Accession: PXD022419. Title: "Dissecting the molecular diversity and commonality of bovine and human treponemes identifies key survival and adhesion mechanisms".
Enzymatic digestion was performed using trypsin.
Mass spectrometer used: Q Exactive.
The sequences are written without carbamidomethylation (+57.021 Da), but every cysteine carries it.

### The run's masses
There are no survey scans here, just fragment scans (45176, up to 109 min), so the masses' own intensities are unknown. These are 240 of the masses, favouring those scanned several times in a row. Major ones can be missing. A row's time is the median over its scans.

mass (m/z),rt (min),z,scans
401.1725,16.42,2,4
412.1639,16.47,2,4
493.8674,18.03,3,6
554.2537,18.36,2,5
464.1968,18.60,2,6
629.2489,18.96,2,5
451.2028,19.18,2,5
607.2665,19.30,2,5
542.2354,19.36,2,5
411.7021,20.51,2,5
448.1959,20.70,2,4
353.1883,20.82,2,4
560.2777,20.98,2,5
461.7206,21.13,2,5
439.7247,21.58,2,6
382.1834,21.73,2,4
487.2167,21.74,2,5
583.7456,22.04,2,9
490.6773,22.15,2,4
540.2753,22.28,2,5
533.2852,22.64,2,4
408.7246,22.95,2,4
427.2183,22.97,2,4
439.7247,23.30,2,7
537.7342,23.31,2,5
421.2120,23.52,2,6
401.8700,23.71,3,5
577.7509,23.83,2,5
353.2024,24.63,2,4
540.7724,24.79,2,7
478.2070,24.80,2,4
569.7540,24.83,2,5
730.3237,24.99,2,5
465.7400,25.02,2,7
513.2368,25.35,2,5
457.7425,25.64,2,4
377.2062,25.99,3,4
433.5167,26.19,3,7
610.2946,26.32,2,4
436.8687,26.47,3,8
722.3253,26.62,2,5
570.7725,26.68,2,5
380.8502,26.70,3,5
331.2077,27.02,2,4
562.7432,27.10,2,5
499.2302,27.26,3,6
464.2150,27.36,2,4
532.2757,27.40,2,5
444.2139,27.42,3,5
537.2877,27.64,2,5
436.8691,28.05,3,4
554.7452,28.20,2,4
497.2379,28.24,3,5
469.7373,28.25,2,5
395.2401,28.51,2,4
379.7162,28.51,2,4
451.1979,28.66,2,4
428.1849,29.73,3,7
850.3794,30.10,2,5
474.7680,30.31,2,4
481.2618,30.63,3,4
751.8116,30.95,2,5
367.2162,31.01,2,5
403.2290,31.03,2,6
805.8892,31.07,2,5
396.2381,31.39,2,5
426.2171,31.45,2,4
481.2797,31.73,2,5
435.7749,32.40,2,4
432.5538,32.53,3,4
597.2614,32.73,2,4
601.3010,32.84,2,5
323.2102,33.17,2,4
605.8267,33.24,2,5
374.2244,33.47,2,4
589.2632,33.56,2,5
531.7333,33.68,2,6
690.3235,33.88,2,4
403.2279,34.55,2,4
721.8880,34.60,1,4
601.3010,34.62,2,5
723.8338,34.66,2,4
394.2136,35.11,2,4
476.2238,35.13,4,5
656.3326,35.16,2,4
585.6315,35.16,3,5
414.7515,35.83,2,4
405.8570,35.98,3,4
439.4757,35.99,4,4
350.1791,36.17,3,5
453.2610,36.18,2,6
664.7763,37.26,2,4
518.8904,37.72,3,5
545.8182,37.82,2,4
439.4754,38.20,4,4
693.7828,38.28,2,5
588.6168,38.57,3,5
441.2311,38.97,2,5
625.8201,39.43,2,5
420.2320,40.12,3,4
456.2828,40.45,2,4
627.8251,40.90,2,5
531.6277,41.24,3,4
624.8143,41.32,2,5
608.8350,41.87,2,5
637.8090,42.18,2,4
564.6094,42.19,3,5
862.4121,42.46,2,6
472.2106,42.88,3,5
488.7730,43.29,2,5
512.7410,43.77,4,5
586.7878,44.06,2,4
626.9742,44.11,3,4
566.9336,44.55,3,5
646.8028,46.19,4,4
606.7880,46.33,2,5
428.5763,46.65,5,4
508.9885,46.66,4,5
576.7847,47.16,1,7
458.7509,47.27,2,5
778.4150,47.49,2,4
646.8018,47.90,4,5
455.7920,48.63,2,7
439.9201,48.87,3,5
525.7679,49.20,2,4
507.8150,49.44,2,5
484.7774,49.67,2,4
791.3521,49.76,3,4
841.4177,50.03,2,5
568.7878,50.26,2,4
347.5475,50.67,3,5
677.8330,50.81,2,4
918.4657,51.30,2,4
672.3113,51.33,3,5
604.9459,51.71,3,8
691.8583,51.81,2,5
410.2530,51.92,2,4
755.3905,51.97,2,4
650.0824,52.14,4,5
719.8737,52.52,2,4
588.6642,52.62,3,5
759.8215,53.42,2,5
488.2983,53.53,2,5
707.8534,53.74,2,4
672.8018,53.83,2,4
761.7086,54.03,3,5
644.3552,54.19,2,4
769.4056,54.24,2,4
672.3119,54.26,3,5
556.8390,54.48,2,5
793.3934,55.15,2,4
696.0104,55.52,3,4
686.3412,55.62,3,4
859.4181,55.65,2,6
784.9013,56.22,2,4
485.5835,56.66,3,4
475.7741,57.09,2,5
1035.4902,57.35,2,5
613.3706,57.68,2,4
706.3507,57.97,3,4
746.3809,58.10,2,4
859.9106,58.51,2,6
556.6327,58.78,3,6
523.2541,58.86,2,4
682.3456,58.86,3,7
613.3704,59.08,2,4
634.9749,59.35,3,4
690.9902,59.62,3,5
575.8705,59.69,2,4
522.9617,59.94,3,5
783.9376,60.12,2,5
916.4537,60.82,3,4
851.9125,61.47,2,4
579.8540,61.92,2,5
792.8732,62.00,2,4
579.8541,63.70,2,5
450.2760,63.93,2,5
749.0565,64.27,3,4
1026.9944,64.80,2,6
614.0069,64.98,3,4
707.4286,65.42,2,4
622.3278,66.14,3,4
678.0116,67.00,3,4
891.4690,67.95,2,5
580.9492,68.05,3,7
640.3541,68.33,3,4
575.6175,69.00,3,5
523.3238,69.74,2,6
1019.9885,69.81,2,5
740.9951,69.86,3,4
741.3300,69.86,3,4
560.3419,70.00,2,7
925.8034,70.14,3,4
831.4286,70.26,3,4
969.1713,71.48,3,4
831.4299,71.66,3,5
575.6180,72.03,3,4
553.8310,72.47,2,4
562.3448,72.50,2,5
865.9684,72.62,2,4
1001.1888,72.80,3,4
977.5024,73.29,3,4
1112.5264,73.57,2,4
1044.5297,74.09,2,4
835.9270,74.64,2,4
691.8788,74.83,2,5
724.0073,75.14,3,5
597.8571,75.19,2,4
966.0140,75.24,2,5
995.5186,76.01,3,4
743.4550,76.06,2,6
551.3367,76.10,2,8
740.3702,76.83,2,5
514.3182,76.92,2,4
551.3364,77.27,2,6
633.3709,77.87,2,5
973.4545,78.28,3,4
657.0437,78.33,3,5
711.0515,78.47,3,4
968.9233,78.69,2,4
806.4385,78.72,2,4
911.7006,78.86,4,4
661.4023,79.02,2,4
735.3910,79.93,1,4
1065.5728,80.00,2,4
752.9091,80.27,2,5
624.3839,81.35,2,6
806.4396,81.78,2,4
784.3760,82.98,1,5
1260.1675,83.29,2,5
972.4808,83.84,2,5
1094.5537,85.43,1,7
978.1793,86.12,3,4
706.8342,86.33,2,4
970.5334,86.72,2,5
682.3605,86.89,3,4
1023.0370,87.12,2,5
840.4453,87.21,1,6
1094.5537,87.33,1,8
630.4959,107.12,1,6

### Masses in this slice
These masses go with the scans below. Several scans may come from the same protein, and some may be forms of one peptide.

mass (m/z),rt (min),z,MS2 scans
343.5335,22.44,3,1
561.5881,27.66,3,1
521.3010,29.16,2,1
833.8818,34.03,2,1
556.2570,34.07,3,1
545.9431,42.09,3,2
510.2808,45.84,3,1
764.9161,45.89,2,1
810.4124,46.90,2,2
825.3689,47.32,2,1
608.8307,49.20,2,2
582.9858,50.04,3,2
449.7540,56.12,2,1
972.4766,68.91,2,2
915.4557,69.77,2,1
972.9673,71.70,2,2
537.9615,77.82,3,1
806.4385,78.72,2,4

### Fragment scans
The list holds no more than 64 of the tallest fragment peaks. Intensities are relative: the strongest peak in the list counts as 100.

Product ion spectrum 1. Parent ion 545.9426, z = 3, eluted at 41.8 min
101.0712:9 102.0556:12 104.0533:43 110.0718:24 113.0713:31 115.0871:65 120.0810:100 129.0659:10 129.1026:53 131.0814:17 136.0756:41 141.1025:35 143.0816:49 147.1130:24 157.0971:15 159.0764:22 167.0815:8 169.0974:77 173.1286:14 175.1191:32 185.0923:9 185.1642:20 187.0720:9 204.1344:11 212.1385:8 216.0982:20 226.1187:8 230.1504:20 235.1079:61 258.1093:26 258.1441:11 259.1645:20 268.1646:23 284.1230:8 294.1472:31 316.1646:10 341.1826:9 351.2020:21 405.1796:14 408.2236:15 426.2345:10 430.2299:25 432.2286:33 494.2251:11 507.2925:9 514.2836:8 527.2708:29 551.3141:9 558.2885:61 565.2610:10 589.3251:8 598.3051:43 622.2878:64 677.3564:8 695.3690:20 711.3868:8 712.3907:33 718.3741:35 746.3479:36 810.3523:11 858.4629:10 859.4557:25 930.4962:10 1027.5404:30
Proposed peptides: {"VGTPAVTSLGMGAAEM[Oxidation]K": "99%"}
From: Serine hydroxymethyltransferase (glyA, S6A353, Treponema pedis)
Fragment annotation: [(102.0556, "imm(E)"), (104.0533, "imm(M)"), (129.1026, "a2"), (147.1130, "y1"), (157.0971, "b2"), (230.1504, "a3"), (258.1441, "b3"), (268.1646, "int. PAV"), (294.1472, "y2"), (405.1796, "y3-H2O"), (408.2236, "b5-H2O"), (426.2345, "b5"), (430.2299, "y4-CH4SO"), (494.2251, "y4"), (507.2925, "b6-H2O"), (558.2885, "y6-CH4SO"), (565.2610, "y5"), (622.2878, "y6"), (695.3690, "b8-H2O"), (746.3479, "y8-CH4SO"), (810.3523, "y8")]

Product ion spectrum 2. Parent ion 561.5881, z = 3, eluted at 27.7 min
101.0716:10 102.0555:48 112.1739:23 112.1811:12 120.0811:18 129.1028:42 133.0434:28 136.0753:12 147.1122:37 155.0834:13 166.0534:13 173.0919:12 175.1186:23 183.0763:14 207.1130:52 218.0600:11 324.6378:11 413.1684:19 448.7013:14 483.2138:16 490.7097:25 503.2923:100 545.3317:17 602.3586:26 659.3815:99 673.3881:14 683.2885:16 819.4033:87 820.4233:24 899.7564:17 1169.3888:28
Proposed peptides: {"QAETAM[Oxidation]SECGVTLNR": "90%"}
From: Serine hydroxymethyltransferase (glyA, S6A353, Treponema pedis)
Fragment annotation: [(101.0716, "a1"), (102.0555, "imm(E)"), (133.0434, "imm(C(cam))"), (173.0919, "int. TA"), (175.1186, "y1"), (183.0763, "b2-NH3"), (218.0600, "int. CG"), (413.1684, "b4-NH3"), (483.2138, "b5-H2O"), (503.2923, "y4"), (602.3586, "y5"), (659.3815, "y6")]

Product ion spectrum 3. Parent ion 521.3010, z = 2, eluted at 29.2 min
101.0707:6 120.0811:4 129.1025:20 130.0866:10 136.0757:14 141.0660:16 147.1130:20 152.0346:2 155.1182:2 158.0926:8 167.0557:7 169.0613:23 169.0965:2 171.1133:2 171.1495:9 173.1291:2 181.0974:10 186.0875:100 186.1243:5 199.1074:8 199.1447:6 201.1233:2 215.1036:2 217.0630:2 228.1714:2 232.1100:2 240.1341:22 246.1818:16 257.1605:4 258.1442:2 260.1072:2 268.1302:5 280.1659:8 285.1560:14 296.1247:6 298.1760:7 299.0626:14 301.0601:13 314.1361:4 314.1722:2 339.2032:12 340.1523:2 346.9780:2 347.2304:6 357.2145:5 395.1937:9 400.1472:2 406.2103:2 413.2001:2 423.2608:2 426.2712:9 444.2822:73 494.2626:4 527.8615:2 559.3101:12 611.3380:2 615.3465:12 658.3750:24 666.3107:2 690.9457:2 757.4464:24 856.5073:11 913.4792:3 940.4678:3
Proposed peptides: {"ANVVVDPTVK": "99%"}
From: Serine hydroxymethyltransferase (glyA, S6A353, Treponema pedis)
Fragment annotation: [(129.1025, "y1-H2O"), (130.0866, "y1-NH3"), (147.1130, "y1"), (158.0926, "a2"), (169.0613, "b2-NH3"), (171.1133, "int. PT-CO"), (171.1495, "int. VV-CO"), (173.1291, "int. TV-CO"), (181.0974, "int. PT-H2O"), (186.0875, "b2"), (199.1074, "int. PT"), (199.1447, "int. VV"), (201.1233, "int. TV"), (215.1036, "int. VD"), (228.1714, "y2-H2O"), (246.1818, "y2"), (257.1605, "a3"), (268.1302, "b3-NH3"), (280.1659, "int. PTV-H2O"), (285.1560, "b3"), (296.1247, "int. DPT-H2O"), (298.1760, "int. PTV"), (314.1361, "int. DPT"), (314.1722, "int. VVD"), (347.2304, "y3"), (426.2712, "y4-H2O"), (444.2822, "y4"), (559.3101, "y5"), (658.3750, "y6"), (757.4464, "y7"), (856.5073, "y8")]

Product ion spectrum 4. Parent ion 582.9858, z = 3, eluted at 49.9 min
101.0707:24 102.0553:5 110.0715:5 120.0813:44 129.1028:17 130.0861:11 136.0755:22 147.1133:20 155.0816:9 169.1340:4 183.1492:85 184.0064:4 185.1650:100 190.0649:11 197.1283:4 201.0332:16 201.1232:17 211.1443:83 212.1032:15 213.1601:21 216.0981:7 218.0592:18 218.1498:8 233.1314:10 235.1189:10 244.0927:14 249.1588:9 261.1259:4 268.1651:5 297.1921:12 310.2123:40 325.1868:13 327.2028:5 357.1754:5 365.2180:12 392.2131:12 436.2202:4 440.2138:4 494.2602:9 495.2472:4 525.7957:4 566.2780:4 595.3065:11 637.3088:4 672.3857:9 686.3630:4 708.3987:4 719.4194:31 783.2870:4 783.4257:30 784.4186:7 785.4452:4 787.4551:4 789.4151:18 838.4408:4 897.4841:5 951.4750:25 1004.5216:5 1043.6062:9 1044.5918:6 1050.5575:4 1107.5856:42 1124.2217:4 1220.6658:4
Proposed peptides: {"GCPLVIGGPLPHIM[Oxidation]AAK": "99%"}
From: Serine hydroxymethyltransferase (glyA, S6A353, Treponema pedis)
Fragment annotation: [(110.0715, "imm(H)"), (129.1028, "y1-H2O"), (130.0861, "y1-NH3"), (147.1133, "y1"), (190.0649, "a2"), (201.1232, "y2-NH3"), (212.1032, "int. GGP"), (218.0592, "b2"), (218.1498, "y2"), (268.1651, "int. GPL"), (310.2123, "int. PLV"), (325.1868, "int. IGGP"), (327.2028, "int. VIGG"), (365.2180, "int. GPLP"), (392.2131, "y7^2"), (436.2202, "y4"), (525.7957, "y10^2"), (566.2780, "int. PHIM[Oxidation]A"), (637.3088, "int. PHIM[Oxidation]AA"), (686.3630, "y6"), (708.3987, "y14-NH3^2"), (719.4194, "y7-CH4SO"), (783.4257, "y7"), (1050.5575, "y10"), (1107.5856, "y11"), (1220.6658, "y12")]

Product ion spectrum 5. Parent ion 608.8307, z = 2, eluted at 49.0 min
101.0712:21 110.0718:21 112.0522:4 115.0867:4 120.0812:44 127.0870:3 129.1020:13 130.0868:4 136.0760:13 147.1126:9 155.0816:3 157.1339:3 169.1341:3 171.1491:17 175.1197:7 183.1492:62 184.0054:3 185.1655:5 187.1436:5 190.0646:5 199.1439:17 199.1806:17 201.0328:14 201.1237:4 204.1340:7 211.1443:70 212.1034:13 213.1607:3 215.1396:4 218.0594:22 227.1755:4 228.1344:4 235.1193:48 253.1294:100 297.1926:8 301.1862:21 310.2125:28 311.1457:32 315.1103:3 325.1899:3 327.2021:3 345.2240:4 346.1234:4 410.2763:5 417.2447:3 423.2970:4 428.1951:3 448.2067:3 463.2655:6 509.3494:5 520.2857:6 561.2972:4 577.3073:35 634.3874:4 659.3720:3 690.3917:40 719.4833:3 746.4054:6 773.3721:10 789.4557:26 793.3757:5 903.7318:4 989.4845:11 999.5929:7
Against scan 4, this peptide measures about 530.29 Da lighter. The peaks in common include that scan's b2. Shifted by that mass: that scan's y7 to 253.1294 (y2 here), y11 to 577.3073 (y6 here), y12 to 690.3917 (y7 here).
Proposed peptides: {"GCPLVIGGPLPH": "95%", "GCPLVLGGPLPH": "5%"}
Mass alone cannot separate the I and L versions.
From: Serine hydroxymethyltransferase (glyA, S6A353, Treponema pedis)
Fragment annotation for the first candidate: [(110.0718, "imm(H)"), (190.0646, "a2"), (212.1034, "int. GGP"), (218.0594, "b2"), (228.1344, "int. IGG"), (235.1193, "y2-H2O"), (253.1294, "y2"), (310.2125, "int. PLV"), (315.1103, "b3"), (327.2021, "int. VIGG"), (423.2970, "int. PLVI"), (428.1951, "b4"), (463.2655, "y4"), (520.2857, "y5"), (577.3073, "y6"), (690.3917, "y7"), (789.4557, "y8"), (999.5929, "y10")]

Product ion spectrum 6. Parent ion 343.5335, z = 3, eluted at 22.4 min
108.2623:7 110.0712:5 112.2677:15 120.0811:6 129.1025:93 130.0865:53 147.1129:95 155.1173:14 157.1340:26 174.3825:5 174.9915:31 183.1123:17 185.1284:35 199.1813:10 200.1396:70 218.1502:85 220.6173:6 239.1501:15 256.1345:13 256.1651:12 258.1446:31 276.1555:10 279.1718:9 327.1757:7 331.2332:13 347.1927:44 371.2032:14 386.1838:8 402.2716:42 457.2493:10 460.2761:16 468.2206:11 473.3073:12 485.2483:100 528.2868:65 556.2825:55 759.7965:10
Proposed peptides: {"VRDNAAALAK": "99%"}
From: Serine hydroxymethyltransferase (glyA, S6A353, Treponema pedis)
Fragment annotation: [(120.0811, "b2-NH3^2"), (129.1025, "y1-H2O"), (130.0865, "y1-NH3"), (147.1129, "y1"), (157.1340, "int. AL-CO"), (185.1284, "int. AL"), (200.1396, "y2-H2O"), (218.1502, "y2"), (239.1501, "b2-NH3"), (256.1651, "int. AAL"), (331.2332, "y3"), (371.2032, "b3"), (402.2716, "y4"), (457.2493, "a4"), (468.2206, "b4-NH3"), (473.3073, "y5"), (485.2483, "b4"), (528.2868, "a5"), (556.2825, "b5")]

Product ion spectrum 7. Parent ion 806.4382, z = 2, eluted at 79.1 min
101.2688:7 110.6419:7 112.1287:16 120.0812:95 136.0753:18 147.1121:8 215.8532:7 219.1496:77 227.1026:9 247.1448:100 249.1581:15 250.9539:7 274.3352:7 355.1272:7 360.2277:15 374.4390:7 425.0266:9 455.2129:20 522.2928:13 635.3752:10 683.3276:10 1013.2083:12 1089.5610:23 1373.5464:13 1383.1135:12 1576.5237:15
Proposed peptides: {"FVLYPELDLDFLK": "99%"}
From: Serine hydroxymethyltransferase (glyA, S6A353, Treponema pedis)
Fragment annotation: [(120.0812, "imm(F)"), (136.0753, "imm(Y)"), (147.1121, "y1"), (219.1496, "a2"), (227.1026, "int. PE"), (247.1448, "b2"), (360.2277, "b3"), (455.2129, "int. PELD"), (522.2928, "y4"), (635.3752, "y5"), (683.3276, "int. PELDLD"), (1089.5610, "y9")]

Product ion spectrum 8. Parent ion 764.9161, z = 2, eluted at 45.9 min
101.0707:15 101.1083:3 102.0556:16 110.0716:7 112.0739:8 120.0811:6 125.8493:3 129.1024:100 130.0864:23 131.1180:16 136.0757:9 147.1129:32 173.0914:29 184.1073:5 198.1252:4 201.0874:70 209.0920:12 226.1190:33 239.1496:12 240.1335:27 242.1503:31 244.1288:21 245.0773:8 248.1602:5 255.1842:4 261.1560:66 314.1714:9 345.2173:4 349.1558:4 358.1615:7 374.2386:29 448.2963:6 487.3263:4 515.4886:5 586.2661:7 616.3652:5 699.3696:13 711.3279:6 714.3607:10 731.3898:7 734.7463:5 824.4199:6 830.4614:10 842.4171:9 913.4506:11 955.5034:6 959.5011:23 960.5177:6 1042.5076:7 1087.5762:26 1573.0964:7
Proposed peptides: {"AEIQKEVDEILNK": "99%"}
From: Serine hydroxymethyltransferase (glyA, S6A353, Treponema pedis)
Fragment annotation: [(101.0707, "imm(Q)"), (101.1083, "imm(K)"), (102.0556, "imm(E)"), (129.1024, "y1-H2O"), (130.0864, "y1-NH3"), (147.1129, "y1"), (173.0914, "a2"), (201.0874, "b2"), (242.1503, "int. IQ"), (244.1288, "y2-NH3"), (245.0773, "int. DE"), (261.1560, "y2"), (314.1714, "b3"), (358.1615, "int. DEI"), (374.2386, "y3"), (487.3263, "y4"), (616.3652, "y5"), (699.3696, "b6"), (714.3607, "y6-NH3"), (731.3898, "y6"), (830.4614, "y7"), (913.4506, "b8"), (959.5011, "y8"), (1042.5076, "b9")]

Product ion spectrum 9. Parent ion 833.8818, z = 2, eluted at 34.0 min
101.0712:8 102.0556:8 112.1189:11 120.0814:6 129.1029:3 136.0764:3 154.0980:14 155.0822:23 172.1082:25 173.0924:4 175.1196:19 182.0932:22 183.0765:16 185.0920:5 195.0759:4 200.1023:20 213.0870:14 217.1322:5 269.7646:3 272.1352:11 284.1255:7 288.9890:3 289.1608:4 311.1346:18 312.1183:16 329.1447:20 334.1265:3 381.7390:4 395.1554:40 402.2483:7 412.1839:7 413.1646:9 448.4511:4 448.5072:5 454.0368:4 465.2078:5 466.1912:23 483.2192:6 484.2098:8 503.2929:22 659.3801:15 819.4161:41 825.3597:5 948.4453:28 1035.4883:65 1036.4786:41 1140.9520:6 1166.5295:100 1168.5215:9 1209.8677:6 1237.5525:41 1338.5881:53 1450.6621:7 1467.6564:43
Compared with scan 2, the neutral mass is about 15.99 Da lighter. Shared peaks include scan 2's y1, y4 and y6.
Proposed peptides: {"QAETAMSECGVTLNR": "99%"}
From: Serine hydroxymethyltransferase (glyA, S6A353, Treponema pedis)
Fragment annotation: [(101.0712, "a1"), (102.0556, "imm(E)"), (155.0822, "int. TA-H2O"), (172.1082, "a2"), (173.0924, "int. TA"), (175.1196, "y1"), (182.0932, "b2-H2O"), (183.0765, "b2-NH3"), (200.1023, "b2"), (272.1352, "y2-NH3"), (289.1608, "y2"), (311.1346, "b3-H2O"), (312.1183, "b3-NH3"), (329.1447, "b3"), (402.2483, "y3"), (412.1839, "b4-H2O"), (413.1646, "b4-NH3"), (483.2192, "b5-H2O"), (484.2098, "b5-NH3"), (503.2929, "y4"), (659.3801, "y6"), (819.4161, "y7"), (825.3597, "parent-NH3^2"), (948.4453, "y8"), (1035.4883, "y9"), (1166.5295, "y10"), (1237.5525, "y11"), (1467.6564, "y13")]

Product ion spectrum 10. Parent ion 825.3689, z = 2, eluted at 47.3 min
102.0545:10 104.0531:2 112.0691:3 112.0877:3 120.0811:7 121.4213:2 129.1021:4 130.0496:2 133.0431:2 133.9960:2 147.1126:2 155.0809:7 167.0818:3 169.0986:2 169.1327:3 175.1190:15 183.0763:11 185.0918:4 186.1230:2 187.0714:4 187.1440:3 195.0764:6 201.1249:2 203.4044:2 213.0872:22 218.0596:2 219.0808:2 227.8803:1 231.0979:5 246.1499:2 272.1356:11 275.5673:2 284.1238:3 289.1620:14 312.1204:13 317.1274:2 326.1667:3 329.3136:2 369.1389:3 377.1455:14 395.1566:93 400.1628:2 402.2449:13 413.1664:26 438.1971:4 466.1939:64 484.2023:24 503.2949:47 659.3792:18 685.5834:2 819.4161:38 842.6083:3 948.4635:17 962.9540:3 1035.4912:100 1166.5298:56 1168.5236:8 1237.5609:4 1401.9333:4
Against scan 9, this peptide measures about 17.03 Da lighter. Recurring here: scan 9's y3, y4, y6, y7, y8, y9, y10 and y11. Shifted by that mass: scan 9's b2 to 183.0763, b3 to 312.1204.
Proposed peptides: {"[Gln->pyro-Glu]-QAETAMSECGVTLNR": "99%"}
From: Serine hydroxymethyltransferase (glyA, S6A353, Treponema pedis)
Fragment annotation: [(102.0545, "imm(E)"), (104.0531, "imm(M)"), (112.0877, "imm(R-NH3)"), (133.0431, "imm(C(cam))"), (155.0809, "a2"), (175.1190, "y1"), (183.0763, "b2"), (201.1249, "int. VT"), (213.0872, "int. ET-H2O"), (218.0596, "int. CG"), (219.0808, "int. MS"), (231.0979, "int. ET"), (272.1356, "y2-NH3"), (284.1238, "a3"), (289.1620, "y2"), (312.1204, "b3"), (317.1274, "int. CGV"), (395.1566, "b4-H2O"), (402.2449, "y3"), (413.1664, "b4"), (466.1939, "b5-H2O"), (484.2023, "b5"), (503.2949, "y4"), (659.3792, "y6"), (819.4161, "y7"), (948.4635, "y8"), (1035.4912, "y9"), (1166.5298, "y10"), (1237.5609, "y11")]

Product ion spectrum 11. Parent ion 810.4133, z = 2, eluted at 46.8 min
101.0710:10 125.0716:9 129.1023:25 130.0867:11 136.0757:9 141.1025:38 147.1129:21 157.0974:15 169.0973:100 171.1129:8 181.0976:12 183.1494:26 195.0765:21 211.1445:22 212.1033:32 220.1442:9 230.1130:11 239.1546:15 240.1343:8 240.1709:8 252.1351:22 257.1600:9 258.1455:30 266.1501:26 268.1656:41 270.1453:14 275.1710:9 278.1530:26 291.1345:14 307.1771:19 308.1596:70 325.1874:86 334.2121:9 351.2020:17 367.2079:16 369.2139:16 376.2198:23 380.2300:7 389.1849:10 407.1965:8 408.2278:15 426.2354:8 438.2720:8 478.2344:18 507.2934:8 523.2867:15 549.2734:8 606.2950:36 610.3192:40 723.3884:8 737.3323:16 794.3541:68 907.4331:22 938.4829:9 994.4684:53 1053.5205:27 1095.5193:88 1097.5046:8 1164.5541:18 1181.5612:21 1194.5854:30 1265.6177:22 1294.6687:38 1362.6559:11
Compared with scan 1, this peptide measures about 15.99 Da lighter. Shared peaks include scan 1's b2, b3, b5 and y1. Shifted by that mass: that scan's y2 to 278.1530, y4 to 478.2344, y5 to 549.2734, y6 to 606.2950, y8 to 794.3541.
Proposed peptides: {"VGTPAVTSLGMGAAEMK": "99%"}
From: Serine hydroxymethyltransferase (glyA, S6A353, Treponema pedis)
Fragment annotation: [(129.1023, "a2"), (130.0867, "y1-NH3"), (147.1129, "y1"), (157.0974, "b2"), (240.1343, "b3-H2O"), (252.1351, "int. TPA-H2O"), (258.1455, "b3"), (268.1656, "int. PAV"), (270.1453, "int. TPA"), (278.1530, "y2"), (369.2139, "int. TPAV"), (389.1849, "y3-H2O"), (407.1965, "y3"), (408.2278, "b5-H2O"), (426.2354, "b5"), (478.2344, "y4"), (507.2934, "b6-H2O"), (549.2734, "y5"), (606.2950, "y6"), (737.3323, "y7"), (794.3541, "y8"), (907.4331, "y9"), (994.4684, "y10"), (1095.5193, "y11"), (1194.5854, "y12"), (1265.6177, "y13")]

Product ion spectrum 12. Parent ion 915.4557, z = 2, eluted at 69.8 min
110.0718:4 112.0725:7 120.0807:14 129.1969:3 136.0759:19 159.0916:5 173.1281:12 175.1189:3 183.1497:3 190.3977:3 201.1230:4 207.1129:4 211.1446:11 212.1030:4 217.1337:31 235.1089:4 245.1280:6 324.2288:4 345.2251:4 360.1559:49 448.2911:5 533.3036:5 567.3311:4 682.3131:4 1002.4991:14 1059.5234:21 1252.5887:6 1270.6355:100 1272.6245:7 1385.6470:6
Proposed peptides: {"SLPFDPNGPWWTSGLR": "99%"}
From: Serine hydroxymethyltransferase (glyA, S6A353, Treponema pedis)
Fragment annotation: [(120.0807, "imm(F)"), (159.0916, "imm(W)"), (173.1281, "a2"), (175.1189, "y1"), (183.1497, "int. LP-CO"), (201.1230, "b2"), (211.1446, "int. LP"), (212.1030, "int. PN"), (217.1337, "int. PF-CO"), (245.1280, "int. PF"), (345.2251, "y3"), (360.1559, "int. PFD"), (533.3036, "y5"), (1002.4991, "y8"), (1059.5234, "y9"), (1270.6355, "y11"), (1385.6470, "y12")]

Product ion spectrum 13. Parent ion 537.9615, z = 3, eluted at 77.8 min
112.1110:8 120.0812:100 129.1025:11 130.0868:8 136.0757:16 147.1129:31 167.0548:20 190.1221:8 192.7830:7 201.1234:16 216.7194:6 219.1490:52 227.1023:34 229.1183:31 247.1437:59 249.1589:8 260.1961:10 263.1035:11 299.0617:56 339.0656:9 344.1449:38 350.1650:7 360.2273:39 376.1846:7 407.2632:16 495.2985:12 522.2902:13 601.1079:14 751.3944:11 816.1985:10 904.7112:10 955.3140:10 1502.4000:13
The same neutral mass as scan 7, in a different charge state. Recurring here: scan 7's b2, b3, y1 and y4.
Proposed peptides: {"FVLYPELDLDFLK": "99%"}
From: Serine hydroxymethyltransferase (glyA, S6A353, Treponema pedis)
Fragment annotation: [(120.0812, "imm(F)"), (129.1025, "y1-H2O"), (130.0868, "y1-NH3"), (136.0757, "imm(Y)"), (147.1129, "y1"), (201.1234, "int. LD-CO"), (219.1490, "a2"), (227.1023, "int. PE"), (229.1183, "int. LD"), (247.1437, "b2"), (260.1961, "y2"), (263.1035, "int. DF"), (344.1449, "int. DLD"), (360.2273, "b3"), (376.1846, "int. LDF"), (407.2632, "y3"), (522.2902, "y4")]

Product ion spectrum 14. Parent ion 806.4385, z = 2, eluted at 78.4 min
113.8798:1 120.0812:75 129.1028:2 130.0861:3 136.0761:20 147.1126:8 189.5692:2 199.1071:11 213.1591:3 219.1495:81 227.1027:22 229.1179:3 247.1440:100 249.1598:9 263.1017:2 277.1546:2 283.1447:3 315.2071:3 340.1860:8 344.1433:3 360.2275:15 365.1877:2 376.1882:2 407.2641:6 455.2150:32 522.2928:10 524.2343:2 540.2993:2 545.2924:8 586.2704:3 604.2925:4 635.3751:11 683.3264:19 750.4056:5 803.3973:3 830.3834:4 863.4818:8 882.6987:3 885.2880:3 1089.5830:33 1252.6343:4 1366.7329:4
Same neutral mass as scan 13, in a different charge state. Recurring here: scan 13's b2, b3, y1, y3 and y4.
Proposed peptides: {"FVLYPELDLDFLK": "99%"}
From: Serine hydroxymethyltransferase (glyA, S6A353, Treponema pedis)
Fragment annotation: [(120.0812, "imm(F)"), (129.1028, "y1-H2O"), (130.0861, "y1-NH3"), (136.0761, "imm(Y)"), (147.1126, "y1"), (199.1071, "int. PE-CO"), (213.1591, "int. VL"), (219.1495, "a2"), (227.1027, "int. PE"), (229.1179, "int. LD"), (247.1440, "b2"), (249.1598, "int. LY-CO"), (263.1017, "int. DF"), (277.1546, "int. LY"), (340.1860, "int. PEL"), (344.1433, "int. DLD"), (360.2275, "b3"), (376.1882, "int. LDF"), (407.2641, "y3"), (455.2150, "int. PELD"), (522.2928, "y4"), (545.2924, "y9^2"), (635.3751, "y5"), (683.3264, "int. PELDLD"), (750.4056, "y6"), (863.4818, "y7"), (1089.5830, "y9"), (1252.6343, "y10")]

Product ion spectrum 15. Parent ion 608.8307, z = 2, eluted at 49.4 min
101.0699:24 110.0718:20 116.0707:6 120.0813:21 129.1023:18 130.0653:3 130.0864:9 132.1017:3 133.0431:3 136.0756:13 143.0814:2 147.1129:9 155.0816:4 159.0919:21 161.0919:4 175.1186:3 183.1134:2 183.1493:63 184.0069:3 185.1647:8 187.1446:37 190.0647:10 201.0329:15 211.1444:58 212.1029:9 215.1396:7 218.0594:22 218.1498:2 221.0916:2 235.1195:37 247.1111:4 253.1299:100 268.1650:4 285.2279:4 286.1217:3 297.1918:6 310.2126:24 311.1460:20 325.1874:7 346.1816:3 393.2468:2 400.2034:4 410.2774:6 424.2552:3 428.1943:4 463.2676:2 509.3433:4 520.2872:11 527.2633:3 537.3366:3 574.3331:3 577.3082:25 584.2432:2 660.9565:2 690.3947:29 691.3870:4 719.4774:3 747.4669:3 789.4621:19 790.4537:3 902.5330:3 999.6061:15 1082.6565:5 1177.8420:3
Same precursor as scan 5 and at about the same time. Shared peaks include scan 5's b4, y2, y4, y5, y6, y7, y8 and y10.
Proposed peptides: {"GCPLVIGGPLPH": "95%", "GCPLVLGGPLPH": "5%"}
Mass alone cannot separate the I and L versions.
From: Serine hydroxymethyltransferase (glyA, S6A353, Treponema pedis)
Fragment annotation for the first candidate: [(110.0718, "imm(H)"), (133.0431, "imm(C(cam))"), (190.0647, "a2"), (212.1029, "int. GGP"), (218.0594, "b2"), (235.1195, "y2-H2O"), (253.1299, "y2"), (268.1650, "int. GPL"), (310.2126, "int. PLV"), (325.1874, "int. IGGP"), (400.2034, "a4"), (428.1943, "b4"), (463.2676, "y4"), (520.2872, "y5"), (527.2633, "b5"), (537.3366, "int. PLVIGG"), (577.3082, "y6"), (690.3947, "y7"), (789.4621, "y8"), (999.6061, "y10")]

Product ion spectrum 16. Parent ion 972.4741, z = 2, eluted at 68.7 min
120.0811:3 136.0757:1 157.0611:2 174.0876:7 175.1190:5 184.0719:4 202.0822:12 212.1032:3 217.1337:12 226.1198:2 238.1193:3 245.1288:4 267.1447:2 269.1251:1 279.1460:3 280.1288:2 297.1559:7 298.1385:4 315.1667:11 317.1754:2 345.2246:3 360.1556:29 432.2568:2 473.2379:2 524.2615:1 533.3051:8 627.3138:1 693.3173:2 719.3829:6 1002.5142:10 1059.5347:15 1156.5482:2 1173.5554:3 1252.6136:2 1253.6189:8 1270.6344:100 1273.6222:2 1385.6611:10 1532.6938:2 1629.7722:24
Against scan 12, this peptide measures about 114.04 Da heavier. Shared peaks include scan 12's y1, y3, y5, y8, y9, y11 and y12. Shifted by that mass: scan 12's b2 to 315.1667 (b3 here).
Proposed peptides: {"NSLPFDPNGPWWTSGLR": "99%"}
From: Serine hydroxymethyltransferase (glyA, S6A353, Treponema pedis)
Fragment annotation: [(120.0811, "imm(F)"), (174.0876, "a2"), (175.1190, "y1"), (184.0719, "b2-H2O"), (202.0822, "b2"), (212.1032, "int. PN"), (217.1337, "int. PF-CO"), (245.1288, "int. PF"), (269.1251, "int. PNG"), (297.1559, "b3-H2O"), (298.1385, "b3-NH3"), (315.1667, "b3"), (345.2246, "y3"), (360.1556, "int. PFD"), (432.2568, "y4"), (473.2379, "int. LPFD"), (533.3051, "y5"), (719.3829, "y6"), (1002.5142, "y8"), (1059.5347, "y9"), (1156.5482, "y10-NH3"), (1252.6136, "y11-H2O"), (1270.6344, "y11"), (1385.6611, "y12"), (1629.7722, "y14")]

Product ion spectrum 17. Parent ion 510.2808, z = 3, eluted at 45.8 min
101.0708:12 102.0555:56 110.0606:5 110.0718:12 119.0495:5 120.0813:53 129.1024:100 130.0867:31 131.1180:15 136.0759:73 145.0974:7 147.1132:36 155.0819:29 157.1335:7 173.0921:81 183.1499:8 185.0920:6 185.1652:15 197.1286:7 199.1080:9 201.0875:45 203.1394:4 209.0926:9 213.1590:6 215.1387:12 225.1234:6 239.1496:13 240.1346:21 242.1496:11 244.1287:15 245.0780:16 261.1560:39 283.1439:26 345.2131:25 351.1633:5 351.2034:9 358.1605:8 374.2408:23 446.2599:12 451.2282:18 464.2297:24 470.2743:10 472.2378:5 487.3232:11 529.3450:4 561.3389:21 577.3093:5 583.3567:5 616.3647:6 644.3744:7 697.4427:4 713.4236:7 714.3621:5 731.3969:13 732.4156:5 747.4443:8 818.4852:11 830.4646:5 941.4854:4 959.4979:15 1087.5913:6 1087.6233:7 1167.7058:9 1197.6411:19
Same neutral mass as scan 8, at another charge and at about the same time. Shared peaks include scan 8's y1, y2, y3, y4, y5, y6, y7 and y8.
Proposed peptides: {"AEIQKEVDEILNK": "99%"}
From: Serine hydroxymethyltransferase (glyA, S6A353, Treponema pedis)
Fragment annotation: [(101.0708, "imm(Q)"), (102.0555, "imm(E)"), (129.1024, "y1-H2O"), (130.0867, "y1-NH3"), (147.1132, "y1"), (173.0921, "a2"), (201.0875, "b2"), (244.1287, "y2-NH3"), (261.1560, "y2"), (358.1605, "int. DEI"), (374.2408, "y3"), (472.2378, "int. KEVD"), (487.3232, "y4"), (616.3647, "y5"), (714.3621, "y6-NH3"), (731.3969, "y6"), (830.4646, "y7"), (941.4854, "y8-H2O"), (959.4979, "y8"), (1087.5913, "y9"), (1197.6411, "y10-H2O")]

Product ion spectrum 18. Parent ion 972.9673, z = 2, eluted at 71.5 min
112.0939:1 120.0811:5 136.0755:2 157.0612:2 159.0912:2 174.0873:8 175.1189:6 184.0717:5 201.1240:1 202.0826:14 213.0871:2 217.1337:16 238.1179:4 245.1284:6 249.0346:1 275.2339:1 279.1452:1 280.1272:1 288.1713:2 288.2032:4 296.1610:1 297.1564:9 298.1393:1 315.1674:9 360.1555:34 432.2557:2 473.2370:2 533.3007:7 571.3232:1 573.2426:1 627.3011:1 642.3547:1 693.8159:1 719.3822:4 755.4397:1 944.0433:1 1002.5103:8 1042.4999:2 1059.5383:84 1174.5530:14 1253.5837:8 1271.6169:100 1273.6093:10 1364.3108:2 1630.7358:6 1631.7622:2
Relative to scan 16, this peptide measures about 0.99 Da heavier. Recurring here: scan 16's b2, b3, y1, y4, y5, y6, y8 and y9. Moved by the same mass: that scan's y11 to 1271.6169, y14 to 1630.7358.
Proposed peptides: {"NSLPFDPN[Deamidated]GPWWTSGLR": "99%"}
From: Serine hydroxymethyltransferase (glyA, S6A353, Treponema pedis)
Fragment annotation: [(120.0811, "imm(F)"), (159.0912, "imm(W)"), (174.0873, "a2"), (175.1189, "y1"), (184.0717, "b2-H2O"), (201.1240, "int. SL"), (202.0826, "b2"), (213.0871, "int. DP"), (217.1337, "int. PF-CO"), (245.1284, "int. PF"), (288.2032, "y2"), (297.1564, "b3-H2O"), (298.1393, "b3-NH3"), (315.1674, "b3"), (360.1555, "int. PFD"), (432.2557, "y4"), (473.2370, "int. LPFD"), (533.3007, "y5"), (627.3011, "y11-H2O^2"), (693.8159, "y12^2"), (719.3822, "y6"), (1002.5103, "y8"), (1042.4999, "y9-NH3"), (1059.5383, "y9"), (1174.5530, "y10"), (1253.5837, "y11-H2O"), (1271.6169, "y11"), (1630.7358, "y14")]

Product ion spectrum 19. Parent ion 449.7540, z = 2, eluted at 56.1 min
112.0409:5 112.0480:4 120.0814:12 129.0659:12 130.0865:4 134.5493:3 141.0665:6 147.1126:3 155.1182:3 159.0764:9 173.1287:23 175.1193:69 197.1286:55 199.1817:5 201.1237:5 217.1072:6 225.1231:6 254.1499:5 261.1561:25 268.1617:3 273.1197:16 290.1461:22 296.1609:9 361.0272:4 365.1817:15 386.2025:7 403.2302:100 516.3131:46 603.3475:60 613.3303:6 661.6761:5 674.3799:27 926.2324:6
Proposed peptides: {"[Gln->pyro-Glu]-QIASIIDR": "99%"}
From: Serine hydroxymethyltransferase (glyA, S6A353, Treponema pedis)
Fragment annotation: [(112.0409, "b1"), (141.0665, "int. AS-H2O"), (159.0764, "int. AS"), (173.1287, "int. SI-CO"), (175.1193, "y1"), (197.1286, "a2"), (201.1237, "int. SI"), (225.1231, "b2"), (268.1617, "a3"), (273.1197, "y2-NH3"), (290.1461, "y2"), (296.1609, "b3"), (365.1817, "b4-H2O"), (386.2025, "y3-NH3"), (403.2302, "y3"), (516.3131, "y4"), (603.3475, "y5"), (674.3799, "y6")]

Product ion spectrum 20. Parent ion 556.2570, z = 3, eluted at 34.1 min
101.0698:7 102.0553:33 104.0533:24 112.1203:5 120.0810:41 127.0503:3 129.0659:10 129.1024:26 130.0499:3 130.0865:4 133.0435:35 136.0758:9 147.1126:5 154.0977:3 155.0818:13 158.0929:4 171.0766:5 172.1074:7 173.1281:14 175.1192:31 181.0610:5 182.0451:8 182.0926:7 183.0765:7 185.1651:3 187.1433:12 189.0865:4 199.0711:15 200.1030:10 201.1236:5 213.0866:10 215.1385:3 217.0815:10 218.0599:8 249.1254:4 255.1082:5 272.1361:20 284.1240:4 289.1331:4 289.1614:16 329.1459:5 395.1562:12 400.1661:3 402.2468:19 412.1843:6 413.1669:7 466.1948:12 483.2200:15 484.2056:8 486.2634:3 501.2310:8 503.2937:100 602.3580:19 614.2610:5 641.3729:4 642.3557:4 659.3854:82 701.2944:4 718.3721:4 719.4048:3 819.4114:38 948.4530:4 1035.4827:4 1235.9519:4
Same neutral mass as scan 9, in a different charge state and at about the same time. Shared peaks include that scan's y1, y2, y3, y4, y6, y7, y8 and y9.
Proposed peptides: {"QAETAMSECGVTLNR": "99%"}
From: Serine hydroxymethyltransferase (glyA, S6A353, Treponema pedis)
Fragment annotation: [(101.0698, "a1"), (102.0553, "imm(E)"), (104.0533, "imm(M)"), (133.0435, "imm(C(cam))"), (158.0929, "y1-NH3"), (172.1074, "a2"), (173.1281, "int. VT-CO"), (175.1192, "y1"), (182.0926, "b2-H2O"), (183.0765, "b2-NH3"), (187.1433, "int. TL-CO"), (189.0865, "int. SE-CO"), (199.0711, "int. SE-H2O"), (200.1030, "b2"), (201.1236, "int. VT"), (215.1385, "int. TL"), (217.0815, "int. SE"), (218.0599, "int. CG"), (272.1361, "y2-NH3"), (289.1614, "y2"), (329.1459, "b3"), (402.2468, "y3"), (412.1843, "b4-H2O"), (413.1669, "b4-NH3"), (483.2200, "b5-H2O"), (484.2056, "b5-NH3"), (486.2634, "y4-NH3"), (501.2310, "b5"), (503.2937, "y4"), (602.3580, "y5"), (614.2610, "b6-H2O"), (641.3729, "y6-H2O"), (642.3557, "y6-NH3"), (659.3854, "y6"), (701.2944, "b7-H2O"), (819.4114, "y7"), (948.4530, "y8"), (1035.4827, "y9")]

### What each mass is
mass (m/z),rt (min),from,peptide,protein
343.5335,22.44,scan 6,VRDNAAALAK,glyA
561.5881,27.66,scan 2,QAETAM[Oxidation]SECGVTLNR,glyA
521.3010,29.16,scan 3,ANVVVDPTVK,glyA
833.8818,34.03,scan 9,QAETAMSECGVTLNR,glyA
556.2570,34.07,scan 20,QAETAMSECGVTLNR,glyA
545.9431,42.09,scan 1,VGTPAVTSLGMGAAEM[Oxidation]K,glyA
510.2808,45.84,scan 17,AEIQKEVDEILNK,glyA
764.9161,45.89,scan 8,AEIQKEVDEILNK,glyA
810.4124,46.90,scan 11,VGTPAVTSLGMGAAEMK,glyA
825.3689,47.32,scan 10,[Gln->pyro-Glu]-QAETAMSECGVTLNR,glyA
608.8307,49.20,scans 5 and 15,GCPLVIGGPLPH,glyA
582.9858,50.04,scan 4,GCPLVIGGPLPHIM[Oxidation]AAK,glyA
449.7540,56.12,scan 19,[Gln->pyro-Glu]-QIASIIDR,glyA
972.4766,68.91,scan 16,NSLPFDPNGPWWTSGLR,glyA
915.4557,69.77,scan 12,SLPFDPNGPWWTSGLR,glyA
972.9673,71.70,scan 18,NSLPFDPN[Deamidated]GPWWTSGLR,glyA
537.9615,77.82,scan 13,FVLYPELDLDFLK,glyA
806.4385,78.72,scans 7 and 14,FVLYPELDLDFLK,glyA

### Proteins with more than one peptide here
- Scans 1, 2, 3, 4, 5, 6, 7, 8, 9, 10, 11, 12, 13, 14, 15, 16, 17, 18, 19 and 20: 11 peptides of Serine hydroxymethyltransferase (glyA, S6A353, Treponema pedis). These scans cover residues 317-333, 352-361, 393-449 and 467-502 of its 506 residues.